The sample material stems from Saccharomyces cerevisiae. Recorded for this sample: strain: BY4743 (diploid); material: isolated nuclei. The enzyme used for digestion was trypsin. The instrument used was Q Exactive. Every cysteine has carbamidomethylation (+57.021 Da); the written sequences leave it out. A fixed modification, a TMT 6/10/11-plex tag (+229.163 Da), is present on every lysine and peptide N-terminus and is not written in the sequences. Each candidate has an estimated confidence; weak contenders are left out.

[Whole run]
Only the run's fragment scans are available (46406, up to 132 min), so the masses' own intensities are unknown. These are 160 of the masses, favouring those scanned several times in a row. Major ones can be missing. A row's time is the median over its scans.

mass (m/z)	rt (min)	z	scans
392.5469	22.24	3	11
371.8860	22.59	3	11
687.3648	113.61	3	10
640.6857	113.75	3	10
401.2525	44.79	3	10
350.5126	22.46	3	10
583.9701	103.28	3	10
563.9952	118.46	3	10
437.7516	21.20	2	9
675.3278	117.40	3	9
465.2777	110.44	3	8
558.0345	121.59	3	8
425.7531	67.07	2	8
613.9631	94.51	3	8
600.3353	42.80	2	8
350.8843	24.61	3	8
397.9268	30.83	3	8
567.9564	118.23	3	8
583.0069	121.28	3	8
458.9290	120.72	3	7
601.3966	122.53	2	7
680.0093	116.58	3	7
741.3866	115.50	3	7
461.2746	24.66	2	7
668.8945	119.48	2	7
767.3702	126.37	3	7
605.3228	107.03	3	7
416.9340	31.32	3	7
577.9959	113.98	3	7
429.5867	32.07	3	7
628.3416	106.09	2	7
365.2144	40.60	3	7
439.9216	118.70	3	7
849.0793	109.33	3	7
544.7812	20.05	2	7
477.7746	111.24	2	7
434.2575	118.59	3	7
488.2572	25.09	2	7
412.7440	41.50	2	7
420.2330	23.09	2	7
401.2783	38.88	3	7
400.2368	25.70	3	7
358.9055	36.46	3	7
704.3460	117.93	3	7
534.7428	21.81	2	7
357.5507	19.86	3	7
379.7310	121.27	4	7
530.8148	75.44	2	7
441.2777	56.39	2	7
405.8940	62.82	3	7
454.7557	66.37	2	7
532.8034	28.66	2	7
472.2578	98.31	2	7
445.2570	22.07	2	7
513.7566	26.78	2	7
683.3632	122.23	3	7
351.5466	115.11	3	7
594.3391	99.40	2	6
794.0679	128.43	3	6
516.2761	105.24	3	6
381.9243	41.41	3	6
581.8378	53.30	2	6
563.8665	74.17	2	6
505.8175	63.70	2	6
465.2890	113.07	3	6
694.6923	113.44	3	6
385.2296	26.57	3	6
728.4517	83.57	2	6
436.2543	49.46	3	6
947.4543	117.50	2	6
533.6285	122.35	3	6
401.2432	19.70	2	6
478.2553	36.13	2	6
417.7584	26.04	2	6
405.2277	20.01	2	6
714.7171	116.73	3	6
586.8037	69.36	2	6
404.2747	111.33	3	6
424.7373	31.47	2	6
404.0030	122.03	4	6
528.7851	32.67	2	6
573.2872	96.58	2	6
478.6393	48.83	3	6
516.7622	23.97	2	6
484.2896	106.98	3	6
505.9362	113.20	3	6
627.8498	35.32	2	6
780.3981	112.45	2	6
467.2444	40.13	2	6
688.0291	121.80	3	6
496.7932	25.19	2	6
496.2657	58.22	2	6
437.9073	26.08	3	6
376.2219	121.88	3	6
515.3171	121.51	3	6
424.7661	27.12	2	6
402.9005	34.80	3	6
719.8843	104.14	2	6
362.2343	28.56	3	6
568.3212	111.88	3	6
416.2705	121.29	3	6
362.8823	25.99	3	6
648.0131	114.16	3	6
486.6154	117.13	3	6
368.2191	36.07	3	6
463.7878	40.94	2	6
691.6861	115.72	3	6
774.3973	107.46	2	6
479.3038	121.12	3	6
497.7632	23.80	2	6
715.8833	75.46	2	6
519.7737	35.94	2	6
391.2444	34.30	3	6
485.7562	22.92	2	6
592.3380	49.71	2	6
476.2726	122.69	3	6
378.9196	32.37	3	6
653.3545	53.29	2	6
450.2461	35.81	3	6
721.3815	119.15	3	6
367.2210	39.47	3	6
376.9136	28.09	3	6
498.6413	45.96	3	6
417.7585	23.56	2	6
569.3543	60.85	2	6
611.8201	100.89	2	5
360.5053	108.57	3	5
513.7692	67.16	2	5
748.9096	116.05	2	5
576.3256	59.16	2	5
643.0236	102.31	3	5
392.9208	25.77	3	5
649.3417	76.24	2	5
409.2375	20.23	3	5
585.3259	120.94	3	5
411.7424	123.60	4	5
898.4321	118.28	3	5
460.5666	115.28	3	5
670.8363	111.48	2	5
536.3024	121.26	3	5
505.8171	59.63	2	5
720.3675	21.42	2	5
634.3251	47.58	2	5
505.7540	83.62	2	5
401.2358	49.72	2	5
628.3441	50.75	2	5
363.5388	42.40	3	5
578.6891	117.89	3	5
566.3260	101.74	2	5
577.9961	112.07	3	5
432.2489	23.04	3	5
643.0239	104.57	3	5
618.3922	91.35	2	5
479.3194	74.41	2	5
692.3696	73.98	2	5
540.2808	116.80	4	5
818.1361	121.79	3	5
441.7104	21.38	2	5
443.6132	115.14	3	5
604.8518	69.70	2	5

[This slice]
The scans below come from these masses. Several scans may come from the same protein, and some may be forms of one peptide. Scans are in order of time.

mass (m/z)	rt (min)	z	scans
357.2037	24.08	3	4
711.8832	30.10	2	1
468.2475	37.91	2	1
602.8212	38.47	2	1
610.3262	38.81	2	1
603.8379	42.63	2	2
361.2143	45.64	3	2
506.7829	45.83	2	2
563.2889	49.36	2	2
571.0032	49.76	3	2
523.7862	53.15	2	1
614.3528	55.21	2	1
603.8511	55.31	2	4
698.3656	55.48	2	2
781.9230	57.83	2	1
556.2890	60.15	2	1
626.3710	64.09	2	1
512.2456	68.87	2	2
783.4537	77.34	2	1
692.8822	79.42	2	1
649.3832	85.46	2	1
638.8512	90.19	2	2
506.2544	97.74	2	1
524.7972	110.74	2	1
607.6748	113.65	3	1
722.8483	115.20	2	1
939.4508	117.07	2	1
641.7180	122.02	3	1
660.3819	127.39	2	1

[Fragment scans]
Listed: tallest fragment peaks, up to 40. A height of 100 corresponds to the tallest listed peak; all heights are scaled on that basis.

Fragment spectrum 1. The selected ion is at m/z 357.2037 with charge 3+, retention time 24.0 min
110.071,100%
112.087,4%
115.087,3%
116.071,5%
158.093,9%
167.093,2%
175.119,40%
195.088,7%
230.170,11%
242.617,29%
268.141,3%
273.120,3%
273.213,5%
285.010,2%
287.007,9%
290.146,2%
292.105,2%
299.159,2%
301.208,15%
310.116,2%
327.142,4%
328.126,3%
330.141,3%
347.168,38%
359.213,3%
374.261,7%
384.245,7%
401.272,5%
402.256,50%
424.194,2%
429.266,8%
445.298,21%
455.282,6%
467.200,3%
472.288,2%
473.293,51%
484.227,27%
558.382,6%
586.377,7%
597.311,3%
Assignment: ATAIHGDR (near certain, 99%)
Protein: ATP-dependent RNA helicase DED1 (DED1, P06634) (or a close relative)
Fragment matches: [(175.119, "y1 +R"), (290.146, "y2 +D"), (347.168, "y3 +G"), (484.227, "y4 +H"), (242.617, "y4 2+"), (597.311, "y5 +I"), (299.159, "y5 2+"), (301.208, "b1 +A"), (402.256, "b2 +T"), (473.293, "b3 +A"), (586.377, "b4 +I"), (158.093, "y1-NH3"), (273.120, "y2-NH3"), (330.141, "y3-NH3"), (467.200, "y4-NH3"), (384.245, "b2-H2O"), (455.282, "b3-H2O"), (273.213, "a1"), (374.261, "a2"), (445.298, "a3"), (558.382, "a4"), (167.093, "int(HG-CO)"), (195.088, "int(HG)"), (310.116, "int(HGD)"), (110.071, "imm(H)"), (112.087, "imm(R-NH3)"), (230.170, "tag ion")]

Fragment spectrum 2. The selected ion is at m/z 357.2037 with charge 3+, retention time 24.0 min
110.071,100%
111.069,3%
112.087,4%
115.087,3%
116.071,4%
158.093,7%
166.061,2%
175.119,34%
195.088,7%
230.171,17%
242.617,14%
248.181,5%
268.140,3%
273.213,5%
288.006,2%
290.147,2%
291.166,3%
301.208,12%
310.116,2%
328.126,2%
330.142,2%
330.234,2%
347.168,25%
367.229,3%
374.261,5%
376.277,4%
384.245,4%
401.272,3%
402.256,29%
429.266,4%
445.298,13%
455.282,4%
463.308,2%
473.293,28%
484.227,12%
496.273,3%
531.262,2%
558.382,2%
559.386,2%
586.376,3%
Same precursor as scan 1 and at about the same time. Shared peaks include scan 1's b2, b3, b4, y1, y2, y3, y4 and y4 2+.
Assignment: ATAIHGDR (near certain, 99%)
Protein: ATP-dependent RNA helicase DED1 (DED1, P06634) (or a close relative)
Fragment matches: [(175.119, "y1 +R"), (290.147, "y2 +D"), (347.168, "y3 +G"), (484.227, "y4 +H"), (242.617, "y4 2+"), (301.208, "b1 +A"), (402.256, "b2 +T"), (473.293, "b3 +A"), (586.376, "b4 +I"), (158.093, "y1-NH3"), (330.142, "y3-NH3"), (384.245, "b2-H2O"), (455.282, "b3-H2O"), (273.213, "a1"), (374.261, "a2"), (445.298, "a3"), (558.382, "a4"), (195.088, "int(HG)"), (310.116, "int(HGD)"), (110.071, "imm(H)"), (112.087, "imm(R-NH3)"), (230.171, "tag ion")]

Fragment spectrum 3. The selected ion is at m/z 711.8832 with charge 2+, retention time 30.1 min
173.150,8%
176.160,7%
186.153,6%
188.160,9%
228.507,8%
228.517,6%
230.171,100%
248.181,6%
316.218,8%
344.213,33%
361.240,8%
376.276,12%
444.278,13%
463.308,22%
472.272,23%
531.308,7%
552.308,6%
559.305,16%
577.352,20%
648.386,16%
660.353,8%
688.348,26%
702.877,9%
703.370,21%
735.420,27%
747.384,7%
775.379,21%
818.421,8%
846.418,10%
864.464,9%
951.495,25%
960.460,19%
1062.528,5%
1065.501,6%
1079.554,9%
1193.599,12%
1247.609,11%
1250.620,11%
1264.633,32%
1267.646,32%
Assignment: NQSESANSK (near certain, 99%)
Protein: Protein ERP5 (ERP5, P38819)
Fragment matches: [(376.276, "y1 +K"), (463.308, "y2 +S"), (577.352, "y3 +N"), (648.386, "y4 +A"), (735.420, "y5 +S"), (864.464, "y6 +E"), (951.495, "y7 +S"), (1079.554, "y8 +Q"), (344.213, "b1 +N"), (472.272, "b2 +Q"), (559.305, "b3 +S"), (688.348, "b4 +E"), (775.379, "b5 +S"), (846.418, "b6 +A"), (960.460, "b7 +N"), (1062.528, "y8-NH3"), (316.218, "a1"), (444.278, "a2"), (531.308, "a3"), (660.353, "a4"), (747.384, "a5"), (818.421, "a6"), (702.877, "precursor-H2O 2+"), (703.370, "precursor-NH3 2+"), (230.171, "tag ion")]

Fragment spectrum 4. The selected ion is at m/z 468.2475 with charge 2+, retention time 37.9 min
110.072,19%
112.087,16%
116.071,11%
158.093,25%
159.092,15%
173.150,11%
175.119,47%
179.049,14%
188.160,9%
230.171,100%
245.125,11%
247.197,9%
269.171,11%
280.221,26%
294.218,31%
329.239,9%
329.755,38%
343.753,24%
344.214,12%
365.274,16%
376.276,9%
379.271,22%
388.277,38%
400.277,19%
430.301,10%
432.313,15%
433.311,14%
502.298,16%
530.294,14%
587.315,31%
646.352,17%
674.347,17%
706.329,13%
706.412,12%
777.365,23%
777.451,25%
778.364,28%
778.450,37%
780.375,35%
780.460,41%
Assignment: GGWGSSR (near certain, 98%)
Protein: ATP-dependent RNA helicase DED1 (DED1, P06634)
Fragment matches: [(175.119, "y1 +R"), (344.214, "b2 +GG"), (530.294, "b3 +W"), (587.315, "b4 +G"), (674.347, "b5 +S"), (158.093, "y1-NH3"), (245.125, "y2-NH3"), (502.298, "a3"), (646.352, "a5"), (112.087, "imm(R-NH3)"), (159.092, "imm(W)"), (230.171, "tag ion")]

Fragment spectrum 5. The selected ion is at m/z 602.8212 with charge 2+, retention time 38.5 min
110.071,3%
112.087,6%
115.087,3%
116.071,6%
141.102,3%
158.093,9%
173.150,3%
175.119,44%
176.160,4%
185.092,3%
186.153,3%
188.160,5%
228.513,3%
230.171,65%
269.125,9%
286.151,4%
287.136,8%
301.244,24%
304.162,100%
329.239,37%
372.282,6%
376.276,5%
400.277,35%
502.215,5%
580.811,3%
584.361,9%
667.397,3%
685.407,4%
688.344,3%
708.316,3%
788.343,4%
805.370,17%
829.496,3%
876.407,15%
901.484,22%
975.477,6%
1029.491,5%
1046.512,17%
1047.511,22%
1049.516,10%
Assignment: VAPSTTDER (near certain, 99%)
Protein: Tryptophan synthase (TRP5, P00931)
Fragment matches: [(175.119, "y1 +R"), (304.162, "y2 +E"), (708.316, "y6"), (805.370, "y7 +P"), (876.407, "y8 +A"), (329.239, "b1 +V"), (400.277, "b2 +A"), (584.361, "b4 +PS"), (685.407, "b5 +T"), (901.484, "b7 +TD"), (158.093, "y1-NH3"), (286.151, "y2-H2O"), (287.136, "y2-NH3"), (788.343, "y7-NH3"), (667.397, "b5-H2O"), (301.244, "a1"), (372.282, "a2"), (185.092, "int(PS)"), (502.215, "int(PSTTD)"), (112.087, "imm(R-NH3)"), (230.171, "tag ion")]

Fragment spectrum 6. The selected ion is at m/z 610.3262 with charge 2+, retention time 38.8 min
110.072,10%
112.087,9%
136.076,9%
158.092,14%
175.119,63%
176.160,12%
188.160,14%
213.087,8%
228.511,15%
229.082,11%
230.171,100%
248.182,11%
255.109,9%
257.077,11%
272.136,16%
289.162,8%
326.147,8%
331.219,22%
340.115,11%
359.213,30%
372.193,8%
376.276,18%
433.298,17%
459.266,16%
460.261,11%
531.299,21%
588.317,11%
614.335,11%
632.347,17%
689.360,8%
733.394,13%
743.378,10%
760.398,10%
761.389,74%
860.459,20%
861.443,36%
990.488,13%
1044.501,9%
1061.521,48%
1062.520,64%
Assignment: ETATEVANR (near certain, 99%)
Protein: Glycogen [starch] synthase isoform 2 (GSY2, P27472)
Fragment matches: [(175.119, "y1 +R"), (289.162, "y2 +N"), (459.266, "y4 +VA"), (588.317, "y5 +E"), (689.360, "y6 +T"), (760.398, "y7 +A"), (861.443, "y8 +T"), (359.213, "b1 +E"), (460.261, "b2 +T"), (531.299, "b3 +A"), (632.347, "b4 +T"), (761.389, "b5 +E"), (860.459, "b6 +V"), (158.092, "y1-NH3"), (272.136, "y2-NH3"), (614.335, "b4-H2O"), (743.378, "b5-H2O"), (331.219, "a1"), (733.394, "a5"), (112.087, "imm(R-NH3)"), (230.171, "tag ion")]

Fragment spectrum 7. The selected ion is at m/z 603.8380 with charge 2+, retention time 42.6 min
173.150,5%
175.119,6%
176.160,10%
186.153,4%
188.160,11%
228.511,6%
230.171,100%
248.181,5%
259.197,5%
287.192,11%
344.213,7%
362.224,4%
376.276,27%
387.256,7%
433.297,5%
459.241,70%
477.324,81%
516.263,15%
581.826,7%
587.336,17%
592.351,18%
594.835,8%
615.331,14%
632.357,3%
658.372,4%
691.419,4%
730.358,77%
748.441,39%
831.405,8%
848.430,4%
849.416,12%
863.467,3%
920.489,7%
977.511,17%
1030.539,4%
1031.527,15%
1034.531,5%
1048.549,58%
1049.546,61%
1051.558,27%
Assignment: GGDGVDTK (near certain, 99%)
Protein: Tryptophan synthase (TRP5, P00931)
Fragment matches: [(376.276, "y1 +K"), (477.324, "y2 +T"), (592.351, "y3 +D"), (691.419, "y4 +V"), (748.441, "y5 +G"), (863.467, "y6 +D"), (920.489, "y7 +G"), (287.192, "b1 +G"), (344.213, "b2 +G"), (459.241, "b3 +D"), (516.263, "b4 +G"), (615.331, "b5 +V"), (730.358, "b6 +D"), (831.405, "b7 +T"), (259.197, "a1"), (587.336, "a5"), (594.835, "precursor-H2O 2+"), (230.171, "tag ion")]

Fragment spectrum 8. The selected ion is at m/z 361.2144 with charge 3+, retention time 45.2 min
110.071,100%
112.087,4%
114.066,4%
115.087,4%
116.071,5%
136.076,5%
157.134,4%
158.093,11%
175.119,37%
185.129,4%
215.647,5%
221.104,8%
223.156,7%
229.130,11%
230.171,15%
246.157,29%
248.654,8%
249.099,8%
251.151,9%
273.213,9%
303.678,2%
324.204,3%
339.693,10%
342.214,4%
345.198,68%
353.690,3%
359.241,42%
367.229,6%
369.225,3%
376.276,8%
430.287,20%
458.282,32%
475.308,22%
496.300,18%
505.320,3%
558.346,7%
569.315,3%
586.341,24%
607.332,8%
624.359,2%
Assignment: DIQHLAR (near certain, 99%)
Protein: ATP-dependent RNA helicase DED1 (DED1, P06634) (or a close relative)
Fragment matches: [(175.119, "y1 +R"), (246.157, "y2 +A"), (359.241, "y3 +L"), (496.300, "y4 +H"), (248.654, "y4 2+"), (624.359, "y5 +Q"), (369.225, "y6 2+ +I"), (345.198, "b1 +D"), (458.282, "b2 +I"), (586.341, "b3 +Q"), (158.093, "y1-NH3"), (229.130, "y2-NH3"), (342.214, "y3-NH3"), (607.332, "y5-NH3"), (569.315, "b3-NH3"), (353.690, "b4-NH3 2+"), (430.287, "a2"), (558.346, "a3"), (157.134, "int(LA-CO)"), (185.129, "int(LA)"), (223.156, "int(HL-CO)"), (251.151, "int(HL)"), (110.071, "imm(H)"), (112.087, "imm(R-NH3)"), (230.171, "tag ion")]

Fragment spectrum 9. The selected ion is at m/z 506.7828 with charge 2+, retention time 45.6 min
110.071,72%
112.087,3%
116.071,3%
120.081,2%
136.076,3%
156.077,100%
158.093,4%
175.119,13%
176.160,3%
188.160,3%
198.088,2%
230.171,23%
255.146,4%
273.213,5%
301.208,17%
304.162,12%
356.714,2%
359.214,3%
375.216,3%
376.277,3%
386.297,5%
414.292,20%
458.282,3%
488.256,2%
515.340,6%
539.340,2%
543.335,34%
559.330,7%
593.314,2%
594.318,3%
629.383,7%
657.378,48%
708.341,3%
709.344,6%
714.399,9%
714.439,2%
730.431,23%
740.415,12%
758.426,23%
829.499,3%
Assignment: ALENTVH (near certain, 98%)
Protein: Glycogen [starch] synthase isoform 2 (GSY2, P27472)
Fragment matches: [(156.077, "y1 +H"), (255.146, "y2 +V"), (301.208, "b1 +A"), (414.292, "b2 +L"), (543.335, "b3 +E"), (657.378, "b4 +N"), (758.426, "b5 +T"), (740.415, "b5-H2O"), (273.213, "a1"), (386.297, "a2"), (515.340, "a3"), (629.383, "a4"), (730.431, "a5"), (110.071, "imm(H)"), (230.171, "tag ion")]

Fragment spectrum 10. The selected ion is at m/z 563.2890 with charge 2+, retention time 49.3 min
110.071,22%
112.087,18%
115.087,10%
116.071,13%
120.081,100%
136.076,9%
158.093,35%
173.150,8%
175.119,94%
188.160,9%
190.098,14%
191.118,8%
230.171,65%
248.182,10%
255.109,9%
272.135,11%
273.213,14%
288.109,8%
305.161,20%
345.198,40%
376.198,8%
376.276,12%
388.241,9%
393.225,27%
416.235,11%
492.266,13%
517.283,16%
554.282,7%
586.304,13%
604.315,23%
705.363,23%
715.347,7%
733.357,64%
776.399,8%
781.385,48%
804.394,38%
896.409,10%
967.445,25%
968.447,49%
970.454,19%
Assignment: DATSEAFR (near certain, 99%)
Protein: Tryptophan synthase (TRP5, P00931)
Fragment matches: [(175.119, "y1 +R"), (393.225, "y3 +AF"), (781.385, "y7"), (345.198, "b1 +D"), (416.235, "b2 +A"), (517.283, "b3 +T"), (604.315, "b4 +S"), (733.357, "b5 +E"), (804.394, "b6 +A"), (158.093, "y1-NH3"), (305.161, "y2-NH3"), (376.198, "y3-NH3"), (586.304, "b4-H2O"), (715.347, "b5-H2O"), (388.241, "a2"), (705.363, "a5"), (776.399, "a6"), (554.282, "precursor-H2O 2+"), (112.087, "imm(R-NH3)"), (120.081, "imm(F)"), (230.171, "tag ion")]

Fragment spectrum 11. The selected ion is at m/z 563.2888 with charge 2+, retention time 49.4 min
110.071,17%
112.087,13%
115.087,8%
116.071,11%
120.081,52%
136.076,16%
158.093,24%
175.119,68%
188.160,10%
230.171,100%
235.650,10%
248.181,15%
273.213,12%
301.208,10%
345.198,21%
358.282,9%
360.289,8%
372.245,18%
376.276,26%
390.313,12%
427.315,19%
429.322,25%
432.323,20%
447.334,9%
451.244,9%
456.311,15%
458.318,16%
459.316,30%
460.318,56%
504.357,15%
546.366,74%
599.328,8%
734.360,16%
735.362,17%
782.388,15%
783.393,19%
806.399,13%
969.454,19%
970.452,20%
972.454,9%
Assignment: DATSEAFR (very likely, 90%)
Protein: Tryptophan synthase (TRP5, P00931)
Fragment matches: [(175.119, "y1 +R"), (345.198, "b1 +D"), (158.093, "y1-NH3"), (112.087, "imm(R-NH3)"), (120.081, "imm(F)"), (230.171, "tag ion")]

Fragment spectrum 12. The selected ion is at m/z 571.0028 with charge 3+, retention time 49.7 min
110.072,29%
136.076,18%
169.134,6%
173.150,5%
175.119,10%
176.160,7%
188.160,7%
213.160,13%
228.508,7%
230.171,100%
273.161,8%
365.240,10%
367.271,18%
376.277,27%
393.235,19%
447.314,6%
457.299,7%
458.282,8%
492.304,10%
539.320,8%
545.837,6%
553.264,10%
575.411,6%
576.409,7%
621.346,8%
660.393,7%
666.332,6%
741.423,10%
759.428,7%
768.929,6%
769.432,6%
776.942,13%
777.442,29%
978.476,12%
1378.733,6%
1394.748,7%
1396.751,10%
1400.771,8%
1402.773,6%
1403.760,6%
Assignment: YVENQDKK (near certain, 99%)
Protein: ATP-dependent RNA helicase DED1 (DED1, P06634)
Fragment matches: [(376.277, "y1 +K"), (367.271, "y2 2+ +K"), (545.837, "y5 2+ +NQD"), (393.235, "b1 +Y"), (492.304, "b2 +V"), (621.346, "b3 +E"), (978.476, "b6 +NQD"), (365.240, "a1"), (136.076, "imm(Y)"), (230.171, "tag ion")]

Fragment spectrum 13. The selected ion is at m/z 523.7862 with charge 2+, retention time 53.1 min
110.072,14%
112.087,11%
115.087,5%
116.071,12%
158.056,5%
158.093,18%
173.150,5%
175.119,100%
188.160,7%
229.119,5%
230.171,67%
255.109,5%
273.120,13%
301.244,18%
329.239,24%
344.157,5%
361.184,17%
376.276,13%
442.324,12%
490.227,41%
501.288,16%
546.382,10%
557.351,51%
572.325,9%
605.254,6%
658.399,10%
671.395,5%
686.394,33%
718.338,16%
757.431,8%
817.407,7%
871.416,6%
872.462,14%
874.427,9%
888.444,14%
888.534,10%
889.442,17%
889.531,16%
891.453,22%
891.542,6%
Assignment: VLDEADR (near certain, 99%)
Protein: ATP-dependent RNA helicase DED1 (DED1, P06634) (or a close relative)
Fragment matches: [(175.119, "y1 +R"), (361.184, "y3 +AD"), (490.227, "y4 +E"), (605.254, "y5 +D"), (718.338, "y6 +L"), (329.239, "b1 +V"), (442.324, "b2 +L"), (557.351, "b3 +D"), (686.394, "b4 +E"), (757.431, "b5 +A"), (872.462, "b6 +D"), (158.093, "y1-NH3"), (273.120, "y2-NH3"), (344.157, "y3-NH3"), (301.244, "a1"), (658.399, "a4"), (229.119, "int(LD)"), (112.087, "imm(R-NH3)"), (230.171, "tag ion")]

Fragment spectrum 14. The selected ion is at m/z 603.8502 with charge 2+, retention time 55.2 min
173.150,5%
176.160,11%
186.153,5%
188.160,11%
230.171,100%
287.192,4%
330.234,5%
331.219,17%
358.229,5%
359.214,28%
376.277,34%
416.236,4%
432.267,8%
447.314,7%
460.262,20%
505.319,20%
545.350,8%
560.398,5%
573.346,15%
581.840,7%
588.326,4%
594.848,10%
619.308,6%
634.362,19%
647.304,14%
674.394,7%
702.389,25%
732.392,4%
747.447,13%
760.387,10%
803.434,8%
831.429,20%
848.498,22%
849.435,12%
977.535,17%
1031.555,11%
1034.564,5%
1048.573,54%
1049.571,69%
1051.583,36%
Assignment: GACELAK (near certain, 98%)
Protein: Tryptophan synthase (TRP5, P00931)
Fragment matches: [(376.277, "y1 +K"), (447.314, "y2 +A"), (560.398, "y3 +L"), (287.192, "b1 +G"), (358.229, "b2 +A"), (647.304, "b4 +CE"), (760.387, "b5 +L"), (831.429, "b6 +A"), (416.236, "y5-H2O 2+"), (330.234, "a2"), (619.308, "a4"), (732.392, "a5"), (803.434, "a6"), (594.848, "precursor-H2O 2+"), (230.171, "tag ion")]

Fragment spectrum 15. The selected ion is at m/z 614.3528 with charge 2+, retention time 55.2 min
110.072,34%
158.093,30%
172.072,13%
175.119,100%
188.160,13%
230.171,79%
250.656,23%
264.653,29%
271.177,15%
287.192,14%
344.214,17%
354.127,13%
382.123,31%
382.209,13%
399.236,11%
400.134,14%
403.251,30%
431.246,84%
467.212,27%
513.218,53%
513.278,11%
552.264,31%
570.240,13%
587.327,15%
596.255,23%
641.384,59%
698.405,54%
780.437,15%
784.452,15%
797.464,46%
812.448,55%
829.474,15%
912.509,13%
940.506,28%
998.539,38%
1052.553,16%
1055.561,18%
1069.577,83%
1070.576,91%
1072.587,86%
Assignment: GGSPIGNQLR (near certain, 99%)
Protein: ATP-dependent RNA helicase DED1 (DED1, P06634)
Fragment matches: [(175.119, "y1 +R"), (587.327, "y5"), (797.464, "y7 +PI"), (399.236, "y7 2+"), (287.192, "b1 +G"), (344.214, "b2 +G"), (431.246, "b3 +S"), (641.384, "b5 +PI"), (698.405, "b6 +G"), (812.448, "b7 +N"), (940.506, "b8 +Q"), (158.093, "y1-NH3"), (271.177, "y2-NH3"), (513.278, "y4-NH3"), (780.437, "y7-NH3"), (403.251, "a3"), (784.452, "a7"), (912.509, "a8"), (172.072, "int(GN)"), (382.209, "int(PIGN)"), (230.171, "tag ion")]

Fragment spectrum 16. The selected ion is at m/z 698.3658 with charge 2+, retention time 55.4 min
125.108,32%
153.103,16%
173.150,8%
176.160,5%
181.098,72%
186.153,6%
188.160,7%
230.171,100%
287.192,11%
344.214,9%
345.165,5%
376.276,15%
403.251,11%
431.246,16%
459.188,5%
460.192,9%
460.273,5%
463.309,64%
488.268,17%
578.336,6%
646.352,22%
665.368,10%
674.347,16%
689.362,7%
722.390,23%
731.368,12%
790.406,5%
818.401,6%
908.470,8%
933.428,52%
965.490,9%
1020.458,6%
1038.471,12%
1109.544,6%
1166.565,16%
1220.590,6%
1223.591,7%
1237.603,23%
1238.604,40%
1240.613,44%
Assignment: GGSGWGSDSK (near certain, 99%)
Protein: ATP-dependent RNA helicase DED1 (DED1, P06634)
Fragment matches: [(376.276, "y1 +K"), (463.309, "y2 +S"), (578.336, "y3 +D"), (665.368, "y4 +S"), (722.390, "y5 +G"), (908.470, "y6 +W"), (965.490, "y7 +G"), (1109.544, "y9 +GS"), (287.192, "b1 +G"), (344.214, "b2 +G"), (431.246, "b3 +S"), (488.268, "b4 +G"), (674.347, "b5 +W"), (731.368, "b6 +G"), (818.401, "b7 +S"), (933.428, "b8 +D"), (1020.458, "b9 +S"), (403.251, "a3"), (460.273, "a4"), (646.352, "a5"), (790.406, "a7"), (689.362, "precursor-H2O 2+"), (230.171, "tag ion")]

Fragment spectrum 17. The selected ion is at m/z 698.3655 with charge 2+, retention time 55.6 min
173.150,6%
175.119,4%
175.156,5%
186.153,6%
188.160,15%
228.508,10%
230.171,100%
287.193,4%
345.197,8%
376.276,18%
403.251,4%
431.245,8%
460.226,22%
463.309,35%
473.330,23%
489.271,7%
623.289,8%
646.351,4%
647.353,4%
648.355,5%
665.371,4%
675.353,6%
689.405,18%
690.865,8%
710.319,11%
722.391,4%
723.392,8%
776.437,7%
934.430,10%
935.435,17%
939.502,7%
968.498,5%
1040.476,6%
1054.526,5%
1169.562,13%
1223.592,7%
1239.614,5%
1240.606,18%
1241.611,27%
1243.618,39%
Same precursor as scan 16 and at about the same time. The peaks in common include scan 16's b1, b3, y1, y2, y4 and y5.
Assignment: GGSGWGSDSK (near certain, 99%)
Protein: ATP-dependent RNA helicase DED1 (DED1, P06634)
Fragment matches: [(376.276, "y1 +K"), (463.309, "y2 +S"), (665.371, "y4 +SD"), (722.391, "y5 +G"), (287.193, "b1 +G"), (431.245, "b3 +GS"), (647.353, "y4-H2O"), (403.251, "a3"), (230.171, "tag ion")]

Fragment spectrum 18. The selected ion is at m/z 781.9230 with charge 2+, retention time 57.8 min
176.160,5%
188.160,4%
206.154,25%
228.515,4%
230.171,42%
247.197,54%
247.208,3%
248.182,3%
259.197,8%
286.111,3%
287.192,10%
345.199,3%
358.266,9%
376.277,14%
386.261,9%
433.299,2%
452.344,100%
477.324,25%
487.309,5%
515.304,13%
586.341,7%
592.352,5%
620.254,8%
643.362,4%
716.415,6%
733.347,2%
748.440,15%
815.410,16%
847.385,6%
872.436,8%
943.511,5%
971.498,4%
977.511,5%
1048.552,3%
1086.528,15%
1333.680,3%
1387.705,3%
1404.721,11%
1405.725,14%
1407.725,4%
Compared with scan 7, this peptide measures about 356.17 Da heavier. The peaks in common include that scan's b1, y1, y2, y3 and y5. Shifted by that mass: that scan's b3 to 815.410 (b7 here), b4 to 872.436 (b8 here), b5 to 971.498 (b9 here), b6 to 1086.528 (b10 here).
Assignment: GVEAGGDGVDTK (near certain, 99%)
Protein: Tryptophan synthase (TRP5, P00931)
Fragment matches: [(376.277, "y1 +K"), (477.324, "y2 +T"), (592.352, "y3 +D"), (748.440, "y5 +GV"), (977.511, "y8 +GGD"), (1048.552, "y9 +A"), (287.192, "b1 +G"), (386.261, "b2 +V"), (515.304, "b3 +E"), (586.341, "b4 +A"), (643.362, "b5 +G"), (815.410, "b7 +GD"), (872.436, "b8 +G"), (971.498, "b9 +V"), (1086.528, "b10 +D"), (259.197, "a1"), (358.266, "a2"), (487.309, "a3"), (943.511, "a9"), (230.171, "tag ion")]

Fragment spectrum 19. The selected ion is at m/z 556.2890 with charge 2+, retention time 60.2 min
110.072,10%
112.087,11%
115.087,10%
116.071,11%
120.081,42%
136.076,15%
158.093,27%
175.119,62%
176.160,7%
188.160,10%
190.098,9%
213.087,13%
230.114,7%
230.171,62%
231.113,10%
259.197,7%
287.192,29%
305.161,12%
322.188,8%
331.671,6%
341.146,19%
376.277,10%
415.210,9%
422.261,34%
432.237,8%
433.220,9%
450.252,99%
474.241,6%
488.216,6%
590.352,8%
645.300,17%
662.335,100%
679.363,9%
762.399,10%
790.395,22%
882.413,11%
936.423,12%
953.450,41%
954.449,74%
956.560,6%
Assignment: GYPDQFR (near certain, 99%)
Protein: Glycogen [starch] synthase isoform 2 (GSY2, P27472)
Fragment matches: [(175.119, "y1 +R"), (322.188, "y2 +F"), (331.671, "y5 2+ +PDQ"), (287.192, "b1 +G"), (450.252, "b2 +Y"), (662.335, "b4 +PD"), (790.395, "b5 +Q"), (158.093, "y1-NH3"), (305.161, "y2-NH3"), (432.237, "y3-H2O"), (433.220, "y3-NH3"), (645.300, "y5-NH3"), (259.197, "a1"), (422.261, "a2"), (762.399, "a5"), (213.087, "int(PD)"), (341.146, "int(PDQ)"), (488.216, "int(PDQF)"), (112.087, "imm(R-NH3)"), (120.081, "imm(F)"), (136.076, "imm(Y)"), (230.171, "tag ion")]

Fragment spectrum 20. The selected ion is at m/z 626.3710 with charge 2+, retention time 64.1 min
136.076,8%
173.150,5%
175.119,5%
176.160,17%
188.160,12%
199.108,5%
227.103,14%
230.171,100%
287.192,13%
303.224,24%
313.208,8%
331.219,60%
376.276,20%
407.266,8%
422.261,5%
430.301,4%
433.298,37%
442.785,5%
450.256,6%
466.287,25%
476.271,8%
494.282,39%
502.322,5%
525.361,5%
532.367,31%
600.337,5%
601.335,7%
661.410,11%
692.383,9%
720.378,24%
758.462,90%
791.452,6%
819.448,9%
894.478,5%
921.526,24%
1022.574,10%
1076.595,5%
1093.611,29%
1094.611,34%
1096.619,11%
Assignment: TYPEVGK (near certain, 99%)
Protein: NADPH-dependent alpha-keto amide reductase (YDL124W, Q07551)
Fragment matches: [(376.276, "y1 +K"), (433.298, "y2 +G"), (532.367, "y3 +V"), (661.410, "y4 +E"), (758.462, "y5 +P"), (921.526, "y6 +Y"), (331.219, "b1 +T"), (494.282, "b2 +Y"), (720.378, "b4 +PE"), (819.448, "b5 +V"), (476.271, "b2-H2O"), (303.224, "a1"), (466.287, "a2"), (692.383, "a4"), (791.452, "a5"), (199.108, "int(PE-CO)"), (227.103, "int(PE)"), (136.076, "imm(Y)"), (230.171, "tag ion")]

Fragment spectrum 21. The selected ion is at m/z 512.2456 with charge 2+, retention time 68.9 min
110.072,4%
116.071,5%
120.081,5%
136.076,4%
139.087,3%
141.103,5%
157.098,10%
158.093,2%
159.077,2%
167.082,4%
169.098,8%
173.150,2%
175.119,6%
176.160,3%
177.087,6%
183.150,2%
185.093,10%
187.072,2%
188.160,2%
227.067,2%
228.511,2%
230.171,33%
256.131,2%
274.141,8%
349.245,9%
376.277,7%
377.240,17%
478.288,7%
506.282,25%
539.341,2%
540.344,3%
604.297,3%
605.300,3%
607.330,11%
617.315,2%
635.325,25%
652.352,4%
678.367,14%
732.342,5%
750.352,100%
Assignment: FEEDPSA (very likely, 95%)
Protein: Tryptophan synthase (TRP5, P00931)
Fragment matches: [(177.087, "y2 +SA"), (274.141, "y3 +P"), (377.240, "b1 +F"), (506.282, "b2 +E"), (635.325, "b3 +E"), (750.352, "b4 +D"), (159.077, "y2-H2O"), (256.131, "y3-H2O"), (617.315, "b3-H2O"), (732.342, "b4-H2O"), (349.245, "a1"), (478.288, "a2"), (607.330, "a3"), (157.098, "int(PS-CO)"), (167.082, "int(PS-H2O)"), (185.093, "int(PS)"), (120.081, "imm(F)"), (230.171, "tag ion")]

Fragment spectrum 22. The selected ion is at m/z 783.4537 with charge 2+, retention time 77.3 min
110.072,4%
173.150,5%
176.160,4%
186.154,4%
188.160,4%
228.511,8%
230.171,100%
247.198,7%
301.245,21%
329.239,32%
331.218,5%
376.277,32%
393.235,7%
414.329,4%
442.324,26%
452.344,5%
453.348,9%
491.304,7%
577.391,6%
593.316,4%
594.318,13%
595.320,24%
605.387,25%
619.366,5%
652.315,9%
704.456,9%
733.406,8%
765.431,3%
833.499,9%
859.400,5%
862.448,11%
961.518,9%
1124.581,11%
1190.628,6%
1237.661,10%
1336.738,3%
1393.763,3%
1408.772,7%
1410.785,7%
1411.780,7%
Assignment: VLYVENQDK (near certain, 99%)
Protein: ATP-dependent RNA helicase DED1 (DED1, P06634)
Fragment matches: [(376.277, "y1 +K"), (491.304, "y2 +D"), (619.366, "y3 +Q"), (733.406, "y4 +N"), (862.448, "y5 +E"), (961.518, "y6 +V"), (1124.581, "y7 +Y"), (1237.661, "y8 +L"), (329.239, "b1 +V"), (442.324, "b2 +L"), (605.387, "b3 +Y"), (704.456, "b4 +V"), (833.499, "b5 +E"), (1190.628, "b8 +NQD"), (301.245, "a1"), (414.329, "a2"), (577.391, "a3"), (230.171, "tag ion")]

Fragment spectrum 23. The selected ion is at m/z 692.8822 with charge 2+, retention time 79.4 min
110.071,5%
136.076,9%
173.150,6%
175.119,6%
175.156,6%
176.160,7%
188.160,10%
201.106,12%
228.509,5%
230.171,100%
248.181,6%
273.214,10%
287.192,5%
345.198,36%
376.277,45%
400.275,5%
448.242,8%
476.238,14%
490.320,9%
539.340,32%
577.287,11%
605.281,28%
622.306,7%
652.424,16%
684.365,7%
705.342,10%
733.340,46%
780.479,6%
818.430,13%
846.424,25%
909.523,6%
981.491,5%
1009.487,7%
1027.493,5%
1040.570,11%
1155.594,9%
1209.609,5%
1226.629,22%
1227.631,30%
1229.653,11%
Assignment: DMEQLYK (near certain, 99%)
Protein: NADPH-dependent alpha-keto amide reductase (YDL124W, Q07551)
Fragment matches: [(376.277, "y1 +K"), (539.340, "y2 +Y"), (652.424, "y3 +L"), (780.479, "y4 +Q"), (909.523, "y5 +E"), (1040.570, "y6 +M"), (345.198, "b1 +D"), (476.238, "b2 +M"), (605.281, "b3 +E"), (733.340, "b4 +Q"), (846.424, "b5 +L"), (1009.487, "b6 +Y"), (448.242, "a2"), (577.287, "a3"), (705.342, "a4"), (818.430, "a5"), (981.491, "a6"), (684.365, "precursor-NH3 2+"), (136.076, "imm(Y)"), (230.171, "tag ion")]

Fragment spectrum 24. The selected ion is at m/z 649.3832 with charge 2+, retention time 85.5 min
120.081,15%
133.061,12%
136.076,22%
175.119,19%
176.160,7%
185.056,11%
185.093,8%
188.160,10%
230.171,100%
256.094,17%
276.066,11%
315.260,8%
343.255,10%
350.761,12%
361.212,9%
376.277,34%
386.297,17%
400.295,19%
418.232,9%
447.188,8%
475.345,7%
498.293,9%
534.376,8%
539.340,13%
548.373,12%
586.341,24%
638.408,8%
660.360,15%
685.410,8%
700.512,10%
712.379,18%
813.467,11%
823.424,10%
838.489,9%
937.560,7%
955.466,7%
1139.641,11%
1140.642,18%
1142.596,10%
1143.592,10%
Assignment: MGLEYVK (near certain, 98%)
Protein: Glycogen [starch] synthase isoform 2 (GSY2, P27472) (or a close relative)
Fragment matches: [(376.277, "y1 +K"), (475.345, "y2 +V"), (638.408, "y3 +Y"), (937.560, "y6 +GLE"), (361.212, "b1 +M"), (418.232, "b2 +G"), (660.360, "b4 +LE"), (823.424, "b5 +Y"), (136.076, "imm(Y)"), (230.171, "tag ion")]

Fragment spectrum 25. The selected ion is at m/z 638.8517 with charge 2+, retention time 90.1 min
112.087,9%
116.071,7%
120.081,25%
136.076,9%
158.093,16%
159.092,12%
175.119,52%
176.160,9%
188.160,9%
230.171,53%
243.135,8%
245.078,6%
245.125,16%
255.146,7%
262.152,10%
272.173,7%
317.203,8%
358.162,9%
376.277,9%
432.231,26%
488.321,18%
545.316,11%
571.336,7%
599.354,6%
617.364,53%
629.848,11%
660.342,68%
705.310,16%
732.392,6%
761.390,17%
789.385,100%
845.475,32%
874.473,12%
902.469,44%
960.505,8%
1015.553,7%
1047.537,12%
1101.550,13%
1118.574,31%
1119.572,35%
Assignment: SDLDELISR (near certain, 99%)
Protein: Tryptophan synthase (TRP5, P00931)
Fragment matches: [(175.119, "y1 +R"), (262.152, "y2 +S"), (488.321, "y4 +LI"), (617.364, "y5 +E"), (732.392, "y6 +D"), (845.475, "y7 +L"), (960.505, "y8 +D"), (317.203, "b1 +S"), (432.231, "b2 +D"), (545.316, "b3 +L"), (660.342, "b4 +D"), (789.385, "b5 +E"), (902.469, "b6 +L"), (1015.553, "b7 +I"), (158.093, "y1-NH3"), (245.125, "y2-NH3"), (599.354, "y5-H2O"), (761.390, "a5"), (874.473, "a6"), (629.848, "precursor-H2O 2+"), (243.135, "int(EL)"), (245.078, "int(DE)"), (358.162, "int(LDE)"), (112.087, "imm(R-NH3)"), (230.171, "tag ion")]

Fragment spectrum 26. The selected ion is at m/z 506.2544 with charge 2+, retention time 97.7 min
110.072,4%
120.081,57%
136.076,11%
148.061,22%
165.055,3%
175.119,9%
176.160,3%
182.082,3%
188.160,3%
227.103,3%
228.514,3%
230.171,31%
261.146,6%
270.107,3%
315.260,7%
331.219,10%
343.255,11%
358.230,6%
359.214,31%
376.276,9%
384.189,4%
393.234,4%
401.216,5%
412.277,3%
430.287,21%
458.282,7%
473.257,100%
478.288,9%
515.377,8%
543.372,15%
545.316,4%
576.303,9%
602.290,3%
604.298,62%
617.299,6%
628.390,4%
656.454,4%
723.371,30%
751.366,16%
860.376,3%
Assignment: GADMFIE (very likely, 95%)
Protein: Glycogen [starch] synthase isoform 2 (GSY2, P27472) (or a close relative)
Fragment matches: [(148.061, "y1 +E"), (261.146, "y2 +I"), (358.230, "b2 +GA"), (473.257, "b3 +D"), (604.298, "b4 +M"), (751.366, "b5 +F"), (576.303, "a4"), (723.371, "a5"), (120.081, "imm(F)"), (230.171, "tag ion")]

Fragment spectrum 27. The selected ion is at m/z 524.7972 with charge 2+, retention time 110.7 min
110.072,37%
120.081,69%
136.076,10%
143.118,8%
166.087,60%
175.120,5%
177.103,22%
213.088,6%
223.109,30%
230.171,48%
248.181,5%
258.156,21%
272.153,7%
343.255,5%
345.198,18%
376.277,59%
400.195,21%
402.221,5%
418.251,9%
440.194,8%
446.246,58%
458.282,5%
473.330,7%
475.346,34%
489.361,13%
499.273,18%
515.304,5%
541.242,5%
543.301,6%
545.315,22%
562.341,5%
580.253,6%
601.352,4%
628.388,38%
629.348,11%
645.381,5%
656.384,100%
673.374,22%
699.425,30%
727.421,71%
Assignment: DTPLAVGF (near certain, 99%)
Protein: Tryptophan synthase (TRP5, P00931)
Fragment matches: [(166.087, "y1 +F"), (223.109, "y2 +G"), (345.198, "b1 +D"), (446.246, "b2 +T"), (543.301, "b3 +P"), (656.384, "b4 +L"), (727.421, "b5 +A"), (418.251, "a2"), (515.304, "a3"), (628.388, "a4"), (699.425, "a5"), (120.081, "imm(F)"), (230.171, "tag ion")]

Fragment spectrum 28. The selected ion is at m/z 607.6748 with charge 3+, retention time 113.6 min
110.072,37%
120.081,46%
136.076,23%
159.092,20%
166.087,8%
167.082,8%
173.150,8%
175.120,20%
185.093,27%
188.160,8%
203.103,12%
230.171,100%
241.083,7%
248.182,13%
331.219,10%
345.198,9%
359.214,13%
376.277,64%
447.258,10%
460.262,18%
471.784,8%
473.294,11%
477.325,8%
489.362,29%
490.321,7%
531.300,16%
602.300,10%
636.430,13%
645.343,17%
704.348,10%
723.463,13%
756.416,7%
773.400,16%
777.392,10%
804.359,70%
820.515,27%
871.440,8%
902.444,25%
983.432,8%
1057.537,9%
Assignment: TEANQEVPSFLK (near certain, 99%)
Protein: ATP-dependent RNA helicase DED1 (DED1, P06634)
Fragment matches: [(376.277, "y1 +K"), (489.362, "y2 +L"), (636.430, "y3 +F"), (723.463, "y4 +S"), (820.515, "y5 +P"), (331.219, "b1 +T"), (460.262, "b2 +E"), (531.300, "b3 +A"), (645.343, "b4 +N"), (773.400, "b5 +Q"), (902.444, "b6 +E"), (120.081, "imm(F)"), (230.171, "tag ion")]

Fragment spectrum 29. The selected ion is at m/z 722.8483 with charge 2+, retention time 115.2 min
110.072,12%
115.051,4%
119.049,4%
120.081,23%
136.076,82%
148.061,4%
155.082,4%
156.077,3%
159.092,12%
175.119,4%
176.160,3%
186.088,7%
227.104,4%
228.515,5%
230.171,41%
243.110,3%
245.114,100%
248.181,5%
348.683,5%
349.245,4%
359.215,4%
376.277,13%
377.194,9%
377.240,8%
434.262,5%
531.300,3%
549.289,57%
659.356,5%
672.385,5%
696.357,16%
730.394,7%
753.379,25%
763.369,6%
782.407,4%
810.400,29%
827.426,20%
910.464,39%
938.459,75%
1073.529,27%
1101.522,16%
Assignment: FGDFGGQYVPE (near certain, 99%)
Protein: Tryptophan synthase (TRP5, P00931)
Fragment matches: [(148.061, "y1 +E"), (245.114, "y2 +P"), (377.240, "b1 +F"), (434.262, "b2 +G"), (549.289, "b3 +D"), (696.357, "b4 +F"), (753.379, "b5 +G"), (810.400, "b6 +G"), (938.459, "b7 +Q"), (1101.522, "b8 +Y"), (227.104, "y2-H2O"), (349.245, "a1"), (782.407, "a6"), (910.464, "a7"), (1073.529, "a8"), (115.051, "int(GG)"), (186.088, "int(GQ)"), (243.110, "int(GGQ)"), (120.081, "imm(F)"), (136.076, "imm(Y)"), (230.171, "tag ion")]

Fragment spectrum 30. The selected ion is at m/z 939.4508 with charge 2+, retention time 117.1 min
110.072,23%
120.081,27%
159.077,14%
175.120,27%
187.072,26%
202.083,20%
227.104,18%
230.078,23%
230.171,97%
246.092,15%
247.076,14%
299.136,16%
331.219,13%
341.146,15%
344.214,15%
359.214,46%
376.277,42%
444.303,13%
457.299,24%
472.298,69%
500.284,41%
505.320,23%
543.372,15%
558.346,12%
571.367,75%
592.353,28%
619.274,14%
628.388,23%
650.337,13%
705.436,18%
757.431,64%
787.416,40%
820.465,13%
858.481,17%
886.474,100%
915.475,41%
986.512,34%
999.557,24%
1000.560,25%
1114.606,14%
Assignment: ELVGEELNDSNMDAL (near certain, 99%)
Protein: Glycogen [starch] synthase isoform 2 (GSY2, P27472)
Fragment matches: [(359.214, "b1 +E"), (472.298, "b2 +L"), (571.367, "b3 +V"), (628.388, "b4 +G"), (757.431, "b5 +E"), (886.474, "b6 +E"), (999.557, "b7 +L"), (331.219, "a1"), (444.303, "a2"), (543.372, "a3"), (858.481, "a6"), (230.171, "tag ion"), (1000.560, "b7 isotope")]

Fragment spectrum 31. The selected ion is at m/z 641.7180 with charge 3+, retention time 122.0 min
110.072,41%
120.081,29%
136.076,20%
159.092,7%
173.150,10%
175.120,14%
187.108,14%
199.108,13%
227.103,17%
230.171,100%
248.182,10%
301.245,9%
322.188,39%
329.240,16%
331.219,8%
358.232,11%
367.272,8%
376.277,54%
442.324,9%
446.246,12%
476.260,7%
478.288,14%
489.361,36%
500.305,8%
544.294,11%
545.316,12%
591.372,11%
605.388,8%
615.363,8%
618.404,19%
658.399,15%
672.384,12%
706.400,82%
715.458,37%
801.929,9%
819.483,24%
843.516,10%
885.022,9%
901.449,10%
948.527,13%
Compared with scan 12, the neutral mass is about 212.15 Da heavier. The peaks in common include that scan's y1 and y2 2+. Moved by the same mass: that scan's b1 to 605.388 (b3 here).
Assignment: VLYVENQDKK (very likely, 95%)
Protein: ATP-dependent RNA helicase DED1 (DED1, P06634)
Fragment matches: [(376.277, "y1 +K"), (367.272, "y2 2+ +K"), (329.240, "b1 +V"), (442.324, "b2 +L"), (605.388, "b3 +Y"), (301.245, "a1"), (136.076, "imm(Y)"), (230.171, "tag ion")]

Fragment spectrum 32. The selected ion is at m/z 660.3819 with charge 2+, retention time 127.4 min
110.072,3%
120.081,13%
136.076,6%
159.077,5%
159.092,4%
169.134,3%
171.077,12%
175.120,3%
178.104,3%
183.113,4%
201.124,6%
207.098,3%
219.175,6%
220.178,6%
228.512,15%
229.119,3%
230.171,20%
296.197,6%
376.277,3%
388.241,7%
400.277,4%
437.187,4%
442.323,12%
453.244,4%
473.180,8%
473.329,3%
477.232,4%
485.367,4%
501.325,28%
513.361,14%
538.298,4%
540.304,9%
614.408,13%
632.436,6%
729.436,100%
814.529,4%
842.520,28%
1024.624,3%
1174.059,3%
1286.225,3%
Assignment: SALLDLLSAST (near certain, 99%)
Protein: ATP-dependent RNA helicase DED1 (DED1, P06634)
Fragment matches: [(207.098, "y2 +ST"), (388.241, "b2 +SA"), (501.325, "b3 +L"), (614.408, "b4 +L"), (729.436, "b5 +D"), (842.520, "b6 +L"), (1024.624, "b8-H2O"), (473.329, "a3"), (814.529, "a6"), (159.077, "int(SA)"), (183.113, "int(LS-H2O)"), (201.124, "int(LS)"), (229.119, "int(LD)"), (230.171, "tag ion")]

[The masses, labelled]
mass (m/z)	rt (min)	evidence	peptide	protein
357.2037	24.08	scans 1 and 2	ATAIHGDR	DED1 (or a close relative)
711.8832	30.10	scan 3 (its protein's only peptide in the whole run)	NQSESANSK	ERP5 (rests on one peptide)
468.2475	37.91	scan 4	GGWGSSR	DED1
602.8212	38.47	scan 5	VAPSTTDER	TRP5
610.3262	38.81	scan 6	ETATEVANR	GSY2
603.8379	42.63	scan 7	GGDGVDTK	TRP5
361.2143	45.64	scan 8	DIQHLAR	DED1 (or a close relative)
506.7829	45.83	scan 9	ALENTVH	GSY2
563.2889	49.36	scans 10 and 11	DATSEAFR	TRP5
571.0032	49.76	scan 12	YVENQDKK	DED1
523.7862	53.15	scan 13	VLDEADR	DED1 (or a close relative)
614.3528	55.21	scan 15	GGSPIGNQLR	DED1
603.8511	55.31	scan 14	GACELAK	TRP5
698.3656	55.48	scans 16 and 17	GGSGWGSDSK	DED1
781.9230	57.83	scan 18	GVEAGGDGVDTK	TRP5
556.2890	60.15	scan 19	GYPDQFR	GSY2
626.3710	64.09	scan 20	TYPEVGK	YDL124W
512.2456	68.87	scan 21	FEEDPSA	TRP5
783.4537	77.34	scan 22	VLYVENQDK	DED1
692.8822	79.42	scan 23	DMEQLYK	YDL124W
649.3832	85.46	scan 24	MGLEYVK	GSY2 (or a close relative)
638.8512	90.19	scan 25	SDLDELISR	TRP5
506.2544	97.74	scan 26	GADMFIE	GSY2 (or a close relative)
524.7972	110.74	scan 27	DTPLAVGF	TRP5
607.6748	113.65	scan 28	TEANQEVPSFLK	DED1
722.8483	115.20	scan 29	FGDFGGQYVPE	TRP5
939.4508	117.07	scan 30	ELVGEELNDSNMDAL	GSY2
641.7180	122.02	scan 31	VLYVENQDKK	DED1
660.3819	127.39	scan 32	SALLDLLSAST	DED1

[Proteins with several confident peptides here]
- Scans 1, 2, 4, 8, 12, 13, 15, 16, 17, 22, 28, 31 and 32: 11 peptides of ATP-dependent RNA helicase DED1 (DED1, P06634). These scans cover residues 261-270, 304-310, 347-353, 378-398, 426-433, 519-530, 565-571 and 579-588 of its 604 residues. 3 of the peptides could also come from a close relative.
- Scans 5, 7, 10, 11, 14, 18, 21, 25, 27 and 29: 9 peptides of Tryptophan synthase (TRP5, P00931). These scans cover residues 155-163, 192-200, 207-214, 306-316, 465-472, 552-563, 655-661 and 701-707 of its 707 residues.
- Scans 6, 9, 19, 24, 26 and 30: 6 peptides of Glycogen [starch] synthase isoform 2 (GSY2, P27472). These scans cover residues 12-20, 327-333, 377-383, 602-608 and 617-638 of its 705 residues. 2 of the peptides could also come from a close relative.
- Scans 20 and 23: 2 peptides of NADPH-dependent alpha-keto amide reductase (YDL124W, Q07551). These scans cover residues 66-72 and 141-147 of its 312 residues.